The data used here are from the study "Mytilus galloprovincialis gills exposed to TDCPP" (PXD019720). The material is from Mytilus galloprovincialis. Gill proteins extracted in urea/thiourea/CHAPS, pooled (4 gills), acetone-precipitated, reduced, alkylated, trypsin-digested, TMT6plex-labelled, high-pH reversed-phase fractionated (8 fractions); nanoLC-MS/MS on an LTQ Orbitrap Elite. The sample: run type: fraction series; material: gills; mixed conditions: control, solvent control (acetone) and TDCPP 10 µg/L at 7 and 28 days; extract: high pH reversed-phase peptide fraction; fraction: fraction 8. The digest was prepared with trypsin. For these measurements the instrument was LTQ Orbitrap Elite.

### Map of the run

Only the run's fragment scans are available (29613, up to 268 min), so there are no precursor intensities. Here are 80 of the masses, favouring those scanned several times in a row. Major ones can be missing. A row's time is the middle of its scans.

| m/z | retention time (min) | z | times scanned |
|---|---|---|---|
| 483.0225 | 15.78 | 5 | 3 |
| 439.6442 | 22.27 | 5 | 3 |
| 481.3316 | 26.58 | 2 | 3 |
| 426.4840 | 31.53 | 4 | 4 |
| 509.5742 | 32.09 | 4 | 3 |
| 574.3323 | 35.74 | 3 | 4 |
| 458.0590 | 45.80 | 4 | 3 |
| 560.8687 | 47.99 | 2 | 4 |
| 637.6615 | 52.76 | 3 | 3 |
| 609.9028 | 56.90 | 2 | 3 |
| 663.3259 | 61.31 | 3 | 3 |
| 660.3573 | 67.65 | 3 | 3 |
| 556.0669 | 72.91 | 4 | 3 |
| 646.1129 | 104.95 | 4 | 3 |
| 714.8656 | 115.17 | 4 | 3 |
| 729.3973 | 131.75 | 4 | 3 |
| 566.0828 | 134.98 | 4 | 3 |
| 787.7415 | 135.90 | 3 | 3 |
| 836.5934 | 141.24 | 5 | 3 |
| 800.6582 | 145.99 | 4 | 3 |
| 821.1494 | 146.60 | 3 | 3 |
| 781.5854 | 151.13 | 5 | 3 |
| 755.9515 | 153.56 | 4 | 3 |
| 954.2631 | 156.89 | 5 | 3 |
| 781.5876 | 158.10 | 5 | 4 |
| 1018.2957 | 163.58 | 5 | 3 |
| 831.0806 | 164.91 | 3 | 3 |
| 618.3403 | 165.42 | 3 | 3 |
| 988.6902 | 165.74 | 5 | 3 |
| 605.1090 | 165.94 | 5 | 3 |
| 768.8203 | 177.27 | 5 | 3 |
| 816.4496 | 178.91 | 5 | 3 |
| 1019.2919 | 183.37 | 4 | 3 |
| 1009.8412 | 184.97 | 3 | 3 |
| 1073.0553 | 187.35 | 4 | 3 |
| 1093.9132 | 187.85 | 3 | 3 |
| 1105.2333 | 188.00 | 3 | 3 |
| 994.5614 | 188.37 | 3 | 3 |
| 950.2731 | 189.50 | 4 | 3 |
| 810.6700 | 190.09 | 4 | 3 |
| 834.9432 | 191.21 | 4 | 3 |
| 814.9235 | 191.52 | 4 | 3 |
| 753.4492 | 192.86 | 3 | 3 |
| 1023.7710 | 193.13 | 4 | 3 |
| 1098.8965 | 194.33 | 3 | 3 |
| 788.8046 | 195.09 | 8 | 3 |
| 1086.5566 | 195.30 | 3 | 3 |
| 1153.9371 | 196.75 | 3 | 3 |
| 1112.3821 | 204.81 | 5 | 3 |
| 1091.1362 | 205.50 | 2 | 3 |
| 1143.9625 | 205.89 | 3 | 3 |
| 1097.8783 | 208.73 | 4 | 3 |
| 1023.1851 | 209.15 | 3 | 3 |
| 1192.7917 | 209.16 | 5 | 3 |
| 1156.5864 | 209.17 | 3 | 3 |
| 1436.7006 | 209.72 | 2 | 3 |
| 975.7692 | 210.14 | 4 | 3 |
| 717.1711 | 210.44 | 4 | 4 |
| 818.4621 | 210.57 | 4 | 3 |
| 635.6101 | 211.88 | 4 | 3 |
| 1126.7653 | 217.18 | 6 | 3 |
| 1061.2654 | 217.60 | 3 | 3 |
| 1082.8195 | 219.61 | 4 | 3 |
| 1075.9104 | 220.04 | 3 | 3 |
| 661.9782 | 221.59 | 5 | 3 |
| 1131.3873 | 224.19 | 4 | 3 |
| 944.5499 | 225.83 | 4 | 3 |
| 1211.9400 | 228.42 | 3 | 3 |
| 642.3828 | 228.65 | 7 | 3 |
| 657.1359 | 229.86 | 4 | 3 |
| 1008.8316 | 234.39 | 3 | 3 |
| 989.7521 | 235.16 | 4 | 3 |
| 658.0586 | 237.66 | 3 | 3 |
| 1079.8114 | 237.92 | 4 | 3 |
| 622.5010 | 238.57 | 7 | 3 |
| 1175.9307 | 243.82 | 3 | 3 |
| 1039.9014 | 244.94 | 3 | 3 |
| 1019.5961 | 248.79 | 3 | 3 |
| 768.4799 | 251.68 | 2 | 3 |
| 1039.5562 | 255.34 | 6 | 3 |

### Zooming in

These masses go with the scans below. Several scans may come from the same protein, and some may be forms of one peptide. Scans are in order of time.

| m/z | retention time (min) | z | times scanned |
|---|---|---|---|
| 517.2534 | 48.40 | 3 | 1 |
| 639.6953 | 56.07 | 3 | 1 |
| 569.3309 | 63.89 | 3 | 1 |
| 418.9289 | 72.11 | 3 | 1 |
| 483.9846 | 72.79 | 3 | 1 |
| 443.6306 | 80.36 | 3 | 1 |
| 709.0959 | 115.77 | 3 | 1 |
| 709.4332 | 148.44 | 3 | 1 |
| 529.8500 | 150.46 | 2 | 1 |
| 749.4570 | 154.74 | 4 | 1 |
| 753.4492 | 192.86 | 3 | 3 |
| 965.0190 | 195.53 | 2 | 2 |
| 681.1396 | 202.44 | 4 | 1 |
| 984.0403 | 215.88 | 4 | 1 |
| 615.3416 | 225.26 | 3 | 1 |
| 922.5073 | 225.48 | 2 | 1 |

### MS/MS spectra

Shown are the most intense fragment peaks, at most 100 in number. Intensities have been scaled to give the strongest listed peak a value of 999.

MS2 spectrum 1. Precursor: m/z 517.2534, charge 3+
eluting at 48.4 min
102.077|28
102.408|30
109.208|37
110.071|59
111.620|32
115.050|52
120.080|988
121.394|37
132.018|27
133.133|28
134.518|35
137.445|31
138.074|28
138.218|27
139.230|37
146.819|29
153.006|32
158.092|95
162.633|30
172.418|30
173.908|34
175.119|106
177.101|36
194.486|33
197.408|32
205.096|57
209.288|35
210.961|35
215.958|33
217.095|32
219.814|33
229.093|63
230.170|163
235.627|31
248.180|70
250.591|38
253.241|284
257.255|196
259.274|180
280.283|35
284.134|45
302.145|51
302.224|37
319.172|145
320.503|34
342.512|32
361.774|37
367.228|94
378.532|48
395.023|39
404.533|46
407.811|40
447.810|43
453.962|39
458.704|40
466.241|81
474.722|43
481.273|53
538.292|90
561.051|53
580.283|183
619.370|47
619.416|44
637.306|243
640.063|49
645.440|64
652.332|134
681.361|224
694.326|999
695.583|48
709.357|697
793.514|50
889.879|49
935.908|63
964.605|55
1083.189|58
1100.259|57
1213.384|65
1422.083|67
Best candidate: [TMT6plex]-HGGGGGGFGGGGFGSR - almost certain
Source protein: Keratin, type II cytoskeletal 2 epidermal (KRT2, P35908, Homo sapiens) (or a close relative), a common contaminant
Fragment assignments: imm H 110.071; internal GG 115.050; imm F 120.080; y1-NH3 158.092; y1 175.119; internal GF-CO 177.101; internal GF 205.096; internal GGGG 229.093; intact tag 230.170; y3-NH3 302.145; y3 319.172; b1 367.228; y4 466.241; b3 481.273; b4 538.292; y6 580.283; y7 637.306; b6 652.332; a7 681.361; y8 694.326; b7 709.357

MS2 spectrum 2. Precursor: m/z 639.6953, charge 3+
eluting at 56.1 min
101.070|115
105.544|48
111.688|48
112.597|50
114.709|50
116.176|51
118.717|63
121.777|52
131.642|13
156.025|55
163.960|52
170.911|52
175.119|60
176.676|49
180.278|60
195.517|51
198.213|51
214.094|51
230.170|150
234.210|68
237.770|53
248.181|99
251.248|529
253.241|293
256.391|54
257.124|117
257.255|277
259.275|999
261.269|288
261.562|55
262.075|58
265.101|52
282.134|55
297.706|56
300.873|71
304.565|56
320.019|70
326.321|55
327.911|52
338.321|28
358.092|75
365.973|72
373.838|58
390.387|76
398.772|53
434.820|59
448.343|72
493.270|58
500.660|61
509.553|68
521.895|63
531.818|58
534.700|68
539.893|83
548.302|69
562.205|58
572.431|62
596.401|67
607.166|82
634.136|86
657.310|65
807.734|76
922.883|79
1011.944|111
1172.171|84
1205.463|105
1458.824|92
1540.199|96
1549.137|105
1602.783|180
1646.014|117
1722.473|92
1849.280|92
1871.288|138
Best candidate: unknown

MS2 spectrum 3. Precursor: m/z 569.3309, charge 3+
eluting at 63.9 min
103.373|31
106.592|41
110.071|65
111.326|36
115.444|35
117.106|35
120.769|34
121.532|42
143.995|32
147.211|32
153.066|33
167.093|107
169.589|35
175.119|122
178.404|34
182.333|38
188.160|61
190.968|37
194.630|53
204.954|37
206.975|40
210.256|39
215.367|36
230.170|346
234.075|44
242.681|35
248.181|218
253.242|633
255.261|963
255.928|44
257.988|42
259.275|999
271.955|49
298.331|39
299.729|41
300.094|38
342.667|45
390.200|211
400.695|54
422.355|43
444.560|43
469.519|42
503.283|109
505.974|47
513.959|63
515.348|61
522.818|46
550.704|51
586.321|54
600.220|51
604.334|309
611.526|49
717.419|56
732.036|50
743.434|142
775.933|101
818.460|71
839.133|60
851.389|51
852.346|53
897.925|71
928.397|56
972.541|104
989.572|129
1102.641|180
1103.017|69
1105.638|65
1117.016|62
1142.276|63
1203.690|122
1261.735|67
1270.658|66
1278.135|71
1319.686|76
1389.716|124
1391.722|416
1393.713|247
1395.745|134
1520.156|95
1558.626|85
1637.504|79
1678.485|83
Best candidate: [TMT6plex]-C[Carbamidomethyl]ITITQNNK[TMT6plex]R - almost certain
Source protein: Uncharacterized protein (MGAL_10B044265, A0A8B6BHE2)
Fragment assignments: y1 175.119; intact tag 230.170; b1 390.200; b2 503.283; y2-NH3 515.348; b3-H2O 586.321; b3 604.334; b4 717.419; y4-NH3 743.434; b5 818.460; y6-NH3 972.541; y6 989.572; y7 1102.641; y8 1203.690

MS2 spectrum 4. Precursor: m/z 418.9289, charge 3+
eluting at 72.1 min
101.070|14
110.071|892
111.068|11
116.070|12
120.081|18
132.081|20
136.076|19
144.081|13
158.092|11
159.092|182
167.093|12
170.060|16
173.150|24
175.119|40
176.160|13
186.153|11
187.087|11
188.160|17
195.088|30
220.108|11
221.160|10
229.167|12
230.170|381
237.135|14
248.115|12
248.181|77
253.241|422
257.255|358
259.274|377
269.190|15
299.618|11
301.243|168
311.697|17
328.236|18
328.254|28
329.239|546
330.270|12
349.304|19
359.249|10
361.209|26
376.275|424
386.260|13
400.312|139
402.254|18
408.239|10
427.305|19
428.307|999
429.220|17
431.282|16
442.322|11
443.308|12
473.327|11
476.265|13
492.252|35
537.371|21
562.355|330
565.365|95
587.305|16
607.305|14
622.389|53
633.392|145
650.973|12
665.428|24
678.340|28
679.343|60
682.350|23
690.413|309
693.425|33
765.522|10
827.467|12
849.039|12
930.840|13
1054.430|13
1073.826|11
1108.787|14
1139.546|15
Best candidate: unknown

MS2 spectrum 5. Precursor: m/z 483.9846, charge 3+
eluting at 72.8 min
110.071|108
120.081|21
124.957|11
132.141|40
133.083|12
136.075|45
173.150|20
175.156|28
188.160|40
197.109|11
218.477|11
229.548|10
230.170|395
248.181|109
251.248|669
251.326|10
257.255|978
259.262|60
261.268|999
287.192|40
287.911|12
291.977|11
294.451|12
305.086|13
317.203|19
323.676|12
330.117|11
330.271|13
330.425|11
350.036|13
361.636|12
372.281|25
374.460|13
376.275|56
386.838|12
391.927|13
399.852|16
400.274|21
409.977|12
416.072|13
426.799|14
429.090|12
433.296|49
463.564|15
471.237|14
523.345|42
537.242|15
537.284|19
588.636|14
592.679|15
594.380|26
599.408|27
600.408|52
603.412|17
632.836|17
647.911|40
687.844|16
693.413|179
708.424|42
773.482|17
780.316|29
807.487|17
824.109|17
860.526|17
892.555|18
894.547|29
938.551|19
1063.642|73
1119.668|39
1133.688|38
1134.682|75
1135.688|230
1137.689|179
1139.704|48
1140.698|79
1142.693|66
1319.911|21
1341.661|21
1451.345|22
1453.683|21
Best candidate: [TMT6plex]-GIK[TMT6plex]PYGK[TMT6plex] - more likely than not
Source protein: UDP-N-acetylglucosamine 4-epimerase (MGAL_10B068833, A0A8B6EYD6), if the peptide is right
Fragment assignments: imm Y 136.075; intact tag 230.170; b1 287.192; a2 372.281; y1 376.275; b2 400.274; y2 433.296; y4 693.413

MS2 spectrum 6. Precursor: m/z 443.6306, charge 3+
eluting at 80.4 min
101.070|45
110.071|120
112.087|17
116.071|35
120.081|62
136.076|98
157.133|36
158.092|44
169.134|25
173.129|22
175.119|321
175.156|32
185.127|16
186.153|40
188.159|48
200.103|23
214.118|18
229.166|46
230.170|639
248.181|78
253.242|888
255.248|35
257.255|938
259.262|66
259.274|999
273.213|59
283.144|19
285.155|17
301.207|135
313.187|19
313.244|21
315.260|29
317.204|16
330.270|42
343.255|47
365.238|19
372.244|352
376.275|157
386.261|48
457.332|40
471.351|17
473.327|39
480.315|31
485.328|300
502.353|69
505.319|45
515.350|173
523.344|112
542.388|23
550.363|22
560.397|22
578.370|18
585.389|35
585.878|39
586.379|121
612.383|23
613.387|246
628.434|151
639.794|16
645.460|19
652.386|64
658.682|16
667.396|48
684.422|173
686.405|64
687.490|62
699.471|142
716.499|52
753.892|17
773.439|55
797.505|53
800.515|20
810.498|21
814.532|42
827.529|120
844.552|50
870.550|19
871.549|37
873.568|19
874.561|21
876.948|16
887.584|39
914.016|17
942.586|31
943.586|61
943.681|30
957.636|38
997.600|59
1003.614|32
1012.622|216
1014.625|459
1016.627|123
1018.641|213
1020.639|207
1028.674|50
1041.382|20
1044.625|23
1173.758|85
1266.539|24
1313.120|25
Best candidate: [TMT6plex]-AALQALK[TMT6plex]R - almost certain
Source protein: Poly [ADP-ribose] polymerase (MGAL_10B056173, A0A8B6G5Q1)
Fragment assignments: imm Q 101.070; imm R-NH3 112.087; y1-NH3 158.092; y1 175.119; intact tag 230.170; a1 273.213; b1 301.207; internal ALQ 313.187; b2 372.244; a3 457.332; b3 485.328; y2-NH3 515.350; internal ALK[TMT6plex] 542.388; a4 585.389; b4 613.387; y3-NH3 628.434; y3 645.460; b5-NH3 667.396; b5 684.422; y4-NH3 699.471; y4 716.499; b6 797.505; y5-NH3 827.529; y5 844.552; y6 957.636; y7 1028.674

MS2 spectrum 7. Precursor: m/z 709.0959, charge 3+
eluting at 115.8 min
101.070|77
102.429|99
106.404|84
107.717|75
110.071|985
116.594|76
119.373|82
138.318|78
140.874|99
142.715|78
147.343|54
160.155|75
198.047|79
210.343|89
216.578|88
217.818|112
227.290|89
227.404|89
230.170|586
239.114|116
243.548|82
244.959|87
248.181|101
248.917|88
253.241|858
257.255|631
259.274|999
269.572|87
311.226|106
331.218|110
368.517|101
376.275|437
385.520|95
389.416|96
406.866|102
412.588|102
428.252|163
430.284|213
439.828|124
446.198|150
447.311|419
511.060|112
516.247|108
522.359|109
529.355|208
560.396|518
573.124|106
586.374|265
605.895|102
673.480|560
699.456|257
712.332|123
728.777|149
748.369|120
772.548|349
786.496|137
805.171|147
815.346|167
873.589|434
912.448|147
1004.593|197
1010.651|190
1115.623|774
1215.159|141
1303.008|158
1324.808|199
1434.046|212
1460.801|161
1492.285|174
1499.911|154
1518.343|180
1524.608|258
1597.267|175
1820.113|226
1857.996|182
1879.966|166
Best candidate: [TMT6plex]-TVVGISSGGQHTVLLAK[TMT6plex] - almost certain
Source protein: Regulator of chromosome condensation (MGAL_10B084694, A0A8B6C9G5)
Fragment assignments: imm Q 101.070; imm H 110.071; intact tag 230.170; b1 331.218; y1 376.275; b2 430.284; y2 447.311; b3 529.355; y3 560.396; b4 586.374; y4 673.480; b5 699.456; y5 772.548; b6 786.496; y6 873.589; y7 1010.651; b10 1115.623

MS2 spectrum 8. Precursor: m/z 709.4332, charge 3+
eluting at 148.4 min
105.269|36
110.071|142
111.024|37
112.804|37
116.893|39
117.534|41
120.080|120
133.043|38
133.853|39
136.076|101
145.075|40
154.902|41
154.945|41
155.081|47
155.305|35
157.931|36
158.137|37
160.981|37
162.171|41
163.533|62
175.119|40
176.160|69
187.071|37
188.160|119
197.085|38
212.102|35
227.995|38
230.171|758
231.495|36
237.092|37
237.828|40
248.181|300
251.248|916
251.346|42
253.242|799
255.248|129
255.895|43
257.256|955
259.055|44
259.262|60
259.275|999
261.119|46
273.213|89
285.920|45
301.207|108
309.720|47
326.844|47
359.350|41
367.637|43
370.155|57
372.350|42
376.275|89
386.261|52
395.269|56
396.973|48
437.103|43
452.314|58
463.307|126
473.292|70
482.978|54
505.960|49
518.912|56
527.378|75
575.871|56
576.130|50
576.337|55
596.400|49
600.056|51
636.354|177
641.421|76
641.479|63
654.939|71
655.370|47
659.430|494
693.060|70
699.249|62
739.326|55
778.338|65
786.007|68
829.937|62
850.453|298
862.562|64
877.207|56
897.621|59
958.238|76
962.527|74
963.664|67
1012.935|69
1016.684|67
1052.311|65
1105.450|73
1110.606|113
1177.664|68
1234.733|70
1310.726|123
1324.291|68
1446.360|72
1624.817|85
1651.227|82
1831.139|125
Best candidate: [TMT6plex]-AATYVDLFK[TMT6plex]PVSK[TMT6plex] - almost certain
Source protein: Dynein heavy chain 2, cytosolic (MGAL_10B083527, A0A8B6GVD5)
Fragment assignments: imm F 120.080; imm Y 136.076; intact tag 230.171; a1 273.213; b1 301.207; y1 376.275; y2 463.307; b3 473.292; b4 636.354; y4-H2O 641.421; y4 659.430; b6 850.453; y5 1016.684; b8 1110.606

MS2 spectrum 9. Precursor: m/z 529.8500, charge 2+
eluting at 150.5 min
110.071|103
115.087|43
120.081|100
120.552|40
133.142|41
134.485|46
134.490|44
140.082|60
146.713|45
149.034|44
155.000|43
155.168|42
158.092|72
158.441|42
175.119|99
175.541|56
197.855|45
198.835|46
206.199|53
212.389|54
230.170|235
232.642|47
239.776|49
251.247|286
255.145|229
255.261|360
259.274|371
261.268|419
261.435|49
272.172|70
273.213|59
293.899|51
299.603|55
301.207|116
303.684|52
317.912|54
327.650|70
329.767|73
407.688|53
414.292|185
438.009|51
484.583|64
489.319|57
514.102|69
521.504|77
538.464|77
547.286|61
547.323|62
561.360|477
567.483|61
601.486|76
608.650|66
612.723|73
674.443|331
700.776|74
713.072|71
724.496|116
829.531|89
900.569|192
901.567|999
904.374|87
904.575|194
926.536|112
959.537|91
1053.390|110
Best candidate: [TMT6plex]-ALFLIPR - more likely than not
Source protein: non-specific serine/threonine protein kinase (MGAL_10B019030, A0A8B6G2X9), if the peptide is right
Fragment assignments: imm F 120.081; y1-NH3 158.092; y1 175.119; intact tag 230.170; y2-NH3 255.145; y2 272.172; a1 273.213; b1 301.207; b2 414.292; b3 561.360; b4 674.443

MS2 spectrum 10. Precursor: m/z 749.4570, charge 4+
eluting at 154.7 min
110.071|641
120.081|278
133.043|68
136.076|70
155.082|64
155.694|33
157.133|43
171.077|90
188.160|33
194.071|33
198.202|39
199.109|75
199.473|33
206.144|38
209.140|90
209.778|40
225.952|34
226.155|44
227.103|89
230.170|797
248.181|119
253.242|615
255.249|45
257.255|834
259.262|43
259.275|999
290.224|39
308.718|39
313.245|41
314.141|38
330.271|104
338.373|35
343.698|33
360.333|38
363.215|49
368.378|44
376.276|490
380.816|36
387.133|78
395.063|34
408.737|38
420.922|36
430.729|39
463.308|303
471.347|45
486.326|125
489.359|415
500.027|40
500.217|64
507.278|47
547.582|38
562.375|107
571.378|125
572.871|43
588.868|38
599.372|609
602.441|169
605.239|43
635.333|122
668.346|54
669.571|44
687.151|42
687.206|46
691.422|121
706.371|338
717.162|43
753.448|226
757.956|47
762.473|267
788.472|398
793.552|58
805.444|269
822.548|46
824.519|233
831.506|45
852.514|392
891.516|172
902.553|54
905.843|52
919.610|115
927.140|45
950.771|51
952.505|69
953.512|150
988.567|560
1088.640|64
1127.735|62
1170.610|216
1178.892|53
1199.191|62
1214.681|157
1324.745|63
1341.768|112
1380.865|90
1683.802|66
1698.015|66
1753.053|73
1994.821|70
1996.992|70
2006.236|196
Best candidate: [Acetyl]-AGAK[TMT6plex]PGVHVVQLRPIIVPEC[Carbamidomethyl]LIK[TMT6plex] - almost certain
Source protein: PLC-beta PH domain-containing protein (MGAL_10B077526, A0A8B6DU27)
Fragment assignments: imm H 110.071; imm C(cam) 133.043; b2 171.077; intact tag 230.170; y1 376.276; internal PEC[Carbamidomethyl] 387.133; y2-H2O 471.347; internal GAK[TMT6plex] 486.326; y2 489.359; internal PEC[Carbamidomethyl]L 500.217; a4 571.378; b4 599.372; y3 602.441; b6 753.448; y4 762.473; a7 824.519; b7 852.514; y5 891.516; y6 988.567; b9 1088.640; y15 2006.236

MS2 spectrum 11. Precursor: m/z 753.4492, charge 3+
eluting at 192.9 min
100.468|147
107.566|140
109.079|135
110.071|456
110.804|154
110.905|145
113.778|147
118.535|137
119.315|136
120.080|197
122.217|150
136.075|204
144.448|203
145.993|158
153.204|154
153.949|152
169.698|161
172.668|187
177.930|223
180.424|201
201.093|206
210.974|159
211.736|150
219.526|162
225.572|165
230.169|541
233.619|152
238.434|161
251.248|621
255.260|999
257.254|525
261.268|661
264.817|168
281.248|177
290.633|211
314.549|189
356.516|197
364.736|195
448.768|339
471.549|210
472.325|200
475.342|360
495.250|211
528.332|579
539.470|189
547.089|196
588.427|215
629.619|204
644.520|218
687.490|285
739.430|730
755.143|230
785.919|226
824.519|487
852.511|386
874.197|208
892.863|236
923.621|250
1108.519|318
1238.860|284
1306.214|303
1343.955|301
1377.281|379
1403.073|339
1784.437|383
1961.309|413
Best candidate: [TMT6plex]-GLQPNIYPSPFQVLVK[TMT6plex] - highly likely
Source protein: Cytochrome b561 domain-containing protein (MGAL_10B082362, A0A8B6HJA5)
Fragment assignments: imm F 120.080; imm Y 136.075; intact tag 230.169; y2 475.342; b3 528.332; y3 588.427; y4 687.490; b5 739.430; a6 824.519; b6 852.511

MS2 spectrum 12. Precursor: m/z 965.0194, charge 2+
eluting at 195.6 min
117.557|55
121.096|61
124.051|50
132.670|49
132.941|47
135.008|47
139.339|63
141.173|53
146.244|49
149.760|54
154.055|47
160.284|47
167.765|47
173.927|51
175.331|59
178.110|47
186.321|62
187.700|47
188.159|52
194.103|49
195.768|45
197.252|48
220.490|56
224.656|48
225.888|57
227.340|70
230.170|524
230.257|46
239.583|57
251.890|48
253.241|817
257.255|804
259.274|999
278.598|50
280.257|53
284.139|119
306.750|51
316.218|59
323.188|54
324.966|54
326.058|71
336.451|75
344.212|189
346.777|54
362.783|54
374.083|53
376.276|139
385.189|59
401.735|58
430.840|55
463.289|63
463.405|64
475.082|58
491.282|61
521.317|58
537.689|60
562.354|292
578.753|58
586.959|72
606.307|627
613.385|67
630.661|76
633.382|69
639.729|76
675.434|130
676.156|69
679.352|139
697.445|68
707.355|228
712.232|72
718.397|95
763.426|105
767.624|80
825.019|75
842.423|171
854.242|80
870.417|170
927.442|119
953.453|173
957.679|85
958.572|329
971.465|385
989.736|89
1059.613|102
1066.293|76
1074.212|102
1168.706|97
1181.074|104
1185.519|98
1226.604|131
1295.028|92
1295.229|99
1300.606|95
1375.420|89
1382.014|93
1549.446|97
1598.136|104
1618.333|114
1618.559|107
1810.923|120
Best candidate: [TMT6plex]-NFDTYTPWLWK[TMT6plex] - almost certain
Source protein: Metalloendopeptidase (MGAL_10B089820, A0A8B6E910)
Fragment assignments: intact tag 230.170; a1 316.218; b1 344.212; y1 376.276; internal TPW 385.189; a2 463.289; b2 491.282; y2 562.354; b3 606.307; y3 675.434; b4 707.355; a5 842.423; b5 870.417; b6-H2O 953.453; y5 958.572; b6 971.465; y6 1059.613

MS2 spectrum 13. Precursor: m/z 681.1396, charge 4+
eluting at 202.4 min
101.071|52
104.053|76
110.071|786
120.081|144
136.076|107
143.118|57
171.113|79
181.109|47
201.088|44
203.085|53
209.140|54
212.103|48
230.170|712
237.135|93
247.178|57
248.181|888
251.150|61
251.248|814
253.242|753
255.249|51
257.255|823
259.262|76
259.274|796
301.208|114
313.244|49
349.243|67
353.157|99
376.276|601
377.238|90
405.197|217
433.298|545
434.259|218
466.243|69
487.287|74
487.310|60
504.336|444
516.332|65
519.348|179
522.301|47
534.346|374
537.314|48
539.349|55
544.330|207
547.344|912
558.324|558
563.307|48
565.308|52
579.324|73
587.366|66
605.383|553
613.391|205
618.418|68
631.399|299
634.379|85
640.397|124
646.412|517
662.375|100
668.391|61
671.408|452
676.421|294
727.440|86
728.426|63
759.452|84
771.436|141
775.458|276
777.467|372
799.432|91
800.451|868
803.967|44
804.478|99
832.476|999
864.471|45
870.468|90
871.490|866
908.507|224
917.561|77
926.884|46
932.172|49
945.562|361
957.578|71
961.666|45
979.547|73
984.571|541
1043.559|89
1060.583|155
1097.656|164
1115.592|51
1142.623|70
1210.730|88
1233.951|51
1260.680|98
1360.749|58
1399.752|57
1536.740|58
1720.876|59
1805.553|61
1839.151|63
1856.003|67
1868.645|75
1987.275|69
Best candidate: [TMT6plex]-AWAIEALILTNHVSIDNPTGK[TMT6plex] - almost certain
Source protein: Heterogeneous nuclear ribonucleoprotein L (MGAL_10B087621, A0A8B6DVD9)
Fragment assignments: imm H 110.071; intact tag 230.170; b1 301.208; internal TNH 353.157; y1 376.276; y2 433.298; internal LTNH 466.243; b2 487.287; y3-H2O 516.332; y3 534.346; b3 558.324; y4-H2O 613.391; y4 631.399; b4 671.408; b5 800.451; b6 871.490; b7 984.571; y8-NH3 1043.559; y8 1060.583; b8 1097.656; y9-NH3 1142.623; b9 1210.730

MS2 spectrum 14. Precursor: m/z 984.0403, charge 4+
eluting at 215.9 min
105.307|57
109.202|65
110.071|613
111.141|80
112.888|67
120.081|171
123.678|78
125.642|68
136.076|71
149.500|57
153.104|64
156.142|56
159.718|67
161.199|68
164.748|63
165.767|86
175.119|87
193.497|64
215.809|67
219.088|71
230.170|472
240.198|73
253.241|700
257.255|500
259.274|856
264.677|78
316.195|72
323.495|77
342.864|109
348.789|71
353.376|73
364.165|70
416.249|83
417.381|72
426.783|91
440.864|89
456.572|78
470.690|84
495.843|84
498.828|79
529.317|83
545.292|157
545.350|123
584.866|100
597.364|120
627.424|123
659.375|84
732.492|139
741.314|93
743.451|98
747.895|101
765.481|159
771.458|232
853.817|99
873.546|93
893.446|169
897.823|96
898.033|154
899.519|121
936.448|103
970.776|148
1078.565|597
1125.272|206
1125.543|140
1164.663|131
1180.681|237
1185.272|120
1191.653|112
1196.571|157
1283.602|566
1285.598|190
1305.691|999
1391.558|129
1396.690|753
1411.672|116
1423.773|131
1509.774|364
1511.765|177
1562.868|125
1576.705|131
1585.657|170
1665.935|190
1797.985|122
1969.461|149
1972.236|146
Best candidate: [TMT6plex]-WELLQQM[Oxidation]NVGTRPINLEPIFQGYIDSLK[TMT6plex]R - highly likely
Source protein: Keratin, type II cytoskeletal 2 epidermal (KRT2, P35908, Homo sapiens) (or a close relative), a common contaminant
Fragment assignments: imm F 120.081; imm Y 136.076; y1 175.119; intact tag 230.170; b1 416.249; b2 545.292; y4 732.492; b4 771.458; b5 899.519; y8 1180.681; y12 1665.935
Likely co-fragmented peptide: [TMT6plex]-LTTPTYGDLNHLISATMSGVTTC[Carbamidomethyl]LR, 3+, precursor 984.51. Ions: b3 545.350; b5 743.451; y8 893.446; b8 1078.565; y10 1125.543; y11 1196.571; y12 1283.602; b10 1305.691; y13 1396.690; y14 1509.774

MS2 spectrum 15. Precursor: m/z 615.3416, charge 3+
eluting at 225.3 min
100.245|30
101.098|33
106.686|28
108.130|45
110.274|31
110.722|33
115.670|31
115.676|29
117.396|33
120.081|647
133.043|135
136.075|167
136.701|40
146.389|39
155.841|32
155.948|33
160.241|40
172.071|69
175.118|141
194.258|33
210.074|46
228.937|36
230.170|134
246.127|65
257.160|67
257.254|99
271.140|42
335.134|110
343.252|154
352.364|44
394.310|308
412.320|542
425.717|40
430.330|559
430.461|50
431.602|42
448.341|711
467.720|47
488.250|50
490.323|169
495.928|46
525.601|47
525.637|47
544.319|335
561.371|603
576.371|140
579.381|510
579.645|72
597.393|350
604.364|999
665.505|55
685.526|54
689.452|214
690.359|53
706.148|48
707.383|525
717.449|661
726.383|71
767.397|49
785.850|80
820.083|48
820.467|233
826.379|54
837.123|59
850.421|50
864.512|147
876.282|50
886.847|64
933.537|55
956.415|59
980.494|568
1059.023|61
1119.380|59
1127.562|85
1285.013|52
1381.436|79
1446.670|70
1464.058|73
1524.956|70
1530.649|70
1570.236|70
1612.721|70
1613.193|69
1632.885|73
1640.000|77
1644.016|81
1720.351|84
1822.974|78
Best candidate: [TMT6plex]-LFNLFC[Carbamidomethyl]LYGNVVR - almost certain
Source protein: Heterogeneous nuclear ribonucleoprotein L (MGAL_10B087621, A0A8B6DVD9)
Fragment assignments: imm F 120.081; imm C(cam) 133.043; imm Y 136.075; internal GN 172.071; y1 175.118; intact tag 230.170; y2-NH3 257.160; internal GNV 271.140; internal YGN 335.134; b1 343.252; b2 490.323; y5 544.319; a3 576.371; b3 604.364; a4 689.452; y6-NH3 690.359; y6 707.383; b4 717.449; y7 820.467; b5 864.512; y8 980.494; y9 1127.562

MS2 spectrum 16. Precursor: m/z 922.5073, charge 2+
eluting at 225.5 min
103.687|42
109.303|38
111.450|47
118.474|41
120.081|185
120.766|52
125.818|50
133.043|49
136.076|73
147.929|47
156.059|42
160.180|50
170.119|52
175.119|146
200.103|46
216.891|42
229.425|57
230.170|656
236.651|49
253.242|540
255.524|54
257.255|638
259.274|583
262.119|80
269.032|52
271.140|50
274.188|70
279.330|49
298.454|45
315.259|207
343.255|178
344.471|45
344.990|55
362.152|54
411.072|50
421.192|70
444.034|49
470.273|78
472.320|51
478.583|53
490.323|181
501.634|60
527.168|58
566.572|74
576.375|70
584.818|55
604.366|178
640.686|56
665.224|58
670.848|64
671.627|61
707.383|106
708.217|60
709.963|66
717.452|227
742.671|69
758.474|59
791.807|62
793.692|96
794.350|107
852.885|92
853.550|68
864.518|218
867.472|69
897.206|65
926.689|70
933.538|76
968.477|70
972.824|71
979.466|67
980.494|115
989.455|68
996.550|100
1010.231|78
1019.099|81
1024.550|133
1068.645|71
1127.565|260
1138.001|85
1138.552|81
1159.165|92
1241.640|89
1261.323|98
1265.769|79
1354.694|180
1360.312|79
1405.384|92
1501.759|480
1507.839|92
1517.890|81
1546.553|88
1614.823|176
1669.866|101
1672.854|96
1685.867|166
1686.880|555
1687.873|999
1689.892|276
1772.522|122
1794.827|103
Same neutral mass as scan 15, at another charge and at about the same time. Recurring here: scan 15's b2, b3, b4, b5, y1, y6, y8 and y9.
Best candidate: [TMT6plex]-LFNLFC[Carbamidomethyl]LYGNVVR - almost certain
Source protein: Heterogeneous nuclear ribonucleoprotein L (MGAL_10B087621, A0A8B6DVD9)
Fragment assignments: imm F 120.081; imm C(cam) 133.043; imm Y 136.076; y1 175.119; intact tag 230.170; internal GNV 271.140; y2 274.188; a1 315.259; b1 343.255; internal LFC[Carbamidomethyl] 421.192; y4-NH3 470.273; b2 490.323; a3 576.375; b3 604.366; y6 707.383; b4 717.452; b5 864.518; y8 980.494; a6 996.550; b6 1024.550; y9 1127.565; y11 1354.694; y12 1501.759

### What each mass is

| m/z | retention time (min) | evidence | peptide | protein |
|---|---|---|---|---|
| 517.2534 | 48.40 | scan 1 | [TMT6plex]-HGGGGGGFGGGGFGSR | KRT2 of Homo sapiens (or a close relative), a contaminant |
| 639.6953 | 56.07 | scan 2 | not assigned | - |
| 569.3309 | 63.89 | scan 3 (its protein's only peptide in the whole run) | [TMT6plex]-C[Carbamidomethyl]ITITQNNK[TMT6plex]R | Uncharacterized protein (A0A8B6BHE2) (rests on one peptide) |
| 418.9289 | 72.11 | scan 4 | not assigned | - |
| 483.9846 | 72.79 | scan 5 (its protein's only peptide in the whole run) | [TMT6plex]-GIK[TMT6plex]PYGK[TMT6plex] (uncertain) | UDP-N-acetylglucosamine 4-epimerase (A0A8B6EYD6), if the peptide is right (rests on one peptide) |
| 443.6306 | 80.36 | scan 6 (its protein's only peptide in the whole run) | [TMT6plex]-AALQALK[TMT6plex]R | Poly [ADP-ribose] polymerase (A0A8B6G5Q1) (rests on one peptide) |
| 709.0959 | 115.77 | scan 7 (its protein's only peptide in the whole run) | [TMT6plex]-TVVGISSGGQHTVLLAK[TMT6plex] | Regulator of chromosome condensation (A0A8B6C9G5) (rests on one peptide) |
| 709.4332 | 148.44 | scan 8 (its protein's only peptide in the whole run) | [TMT6plex]-AATYVDLFK[TMT6plex]PVSK[TMT6plex] | Dynein heavy chain 2, cytosolic (A0A8B6GVD5) (rests on one peptide) |
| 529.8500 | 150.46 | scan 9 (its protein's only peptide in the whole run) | [TMT6plex]-ALFLIPR (uncertain) | non-specific serine/threonine protein kinase (A0A8B6G2X9), if the peptide is right (rests on one peptide) |
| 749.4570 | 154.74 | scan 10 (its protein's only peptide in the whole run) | [Acetyl]-AGAK[TMT6plex]PGVHVVQLRPIIVPEC[Carbamidomethyl]LIK[TMT6plex] | PLC-beta PH domain-containing protein (A0A8B6DU27) (rests on one peptide) |
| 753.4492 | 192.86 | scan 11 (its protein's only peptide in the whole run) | [TMT6plex]-GLQPNIYPSPFQVLVK[TMT6plex] | Cytochrome b561 domain-containing protein (A0A8B6HJA5) (rests on one peptide) |
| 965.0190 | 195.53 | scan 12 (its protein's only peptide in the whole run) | [TMT6plex]-NFDTYTPWLWK[TMT6plex] | Metalloendopeptidase (A0A8B6E910) (rests on one peptide) |
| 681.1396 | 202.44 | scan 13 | [TMT6plex]-AWAIEALILTNHVSIDNPTGK[TMT6plex] | Heterogeneous nuclear ribonucleoprotein L (A0A8B6DVD9) |
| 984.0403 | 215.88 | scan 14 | [TMT6plex]-WELLQQM[Oxidation]NVGTRPINLEPIFQGYIDSLK[TMT6plex]R | KRT2 of Homo sapiens (or a close relative), a contaminant |
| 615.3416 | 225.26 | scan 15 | [TMT6plex]-LFNLFC[Carbamidomethyl]LYGNVVR | Heterogeneous nuclear ribonucleoprotein L (A0A8B6DVD9) |
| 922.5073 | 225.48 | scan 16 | [TMT6plex]-LFNLFC[Carbamidomethyl]LYGNVVR | Heterogeneous nuclear ribonucleoprotein L (A0A8B6DVD9) |

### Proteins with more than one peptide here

- Scans 1 and 14: 2 peptides of Keratin, type II cytoskeletal 2 epidermal (KRT2, P35908, Homo sapiens), a common contaminant. These scans cover residues 46-61 and 210-238 of its 639 residues.
- Scans 13, 15 and 16: 2 peptides of Heterogeneous nuclear ribonucleoprotein L (MGAL_10B087621, A0A8B6DVD9). These scans cover residues 407-419 and 568-588 of its 628 residues.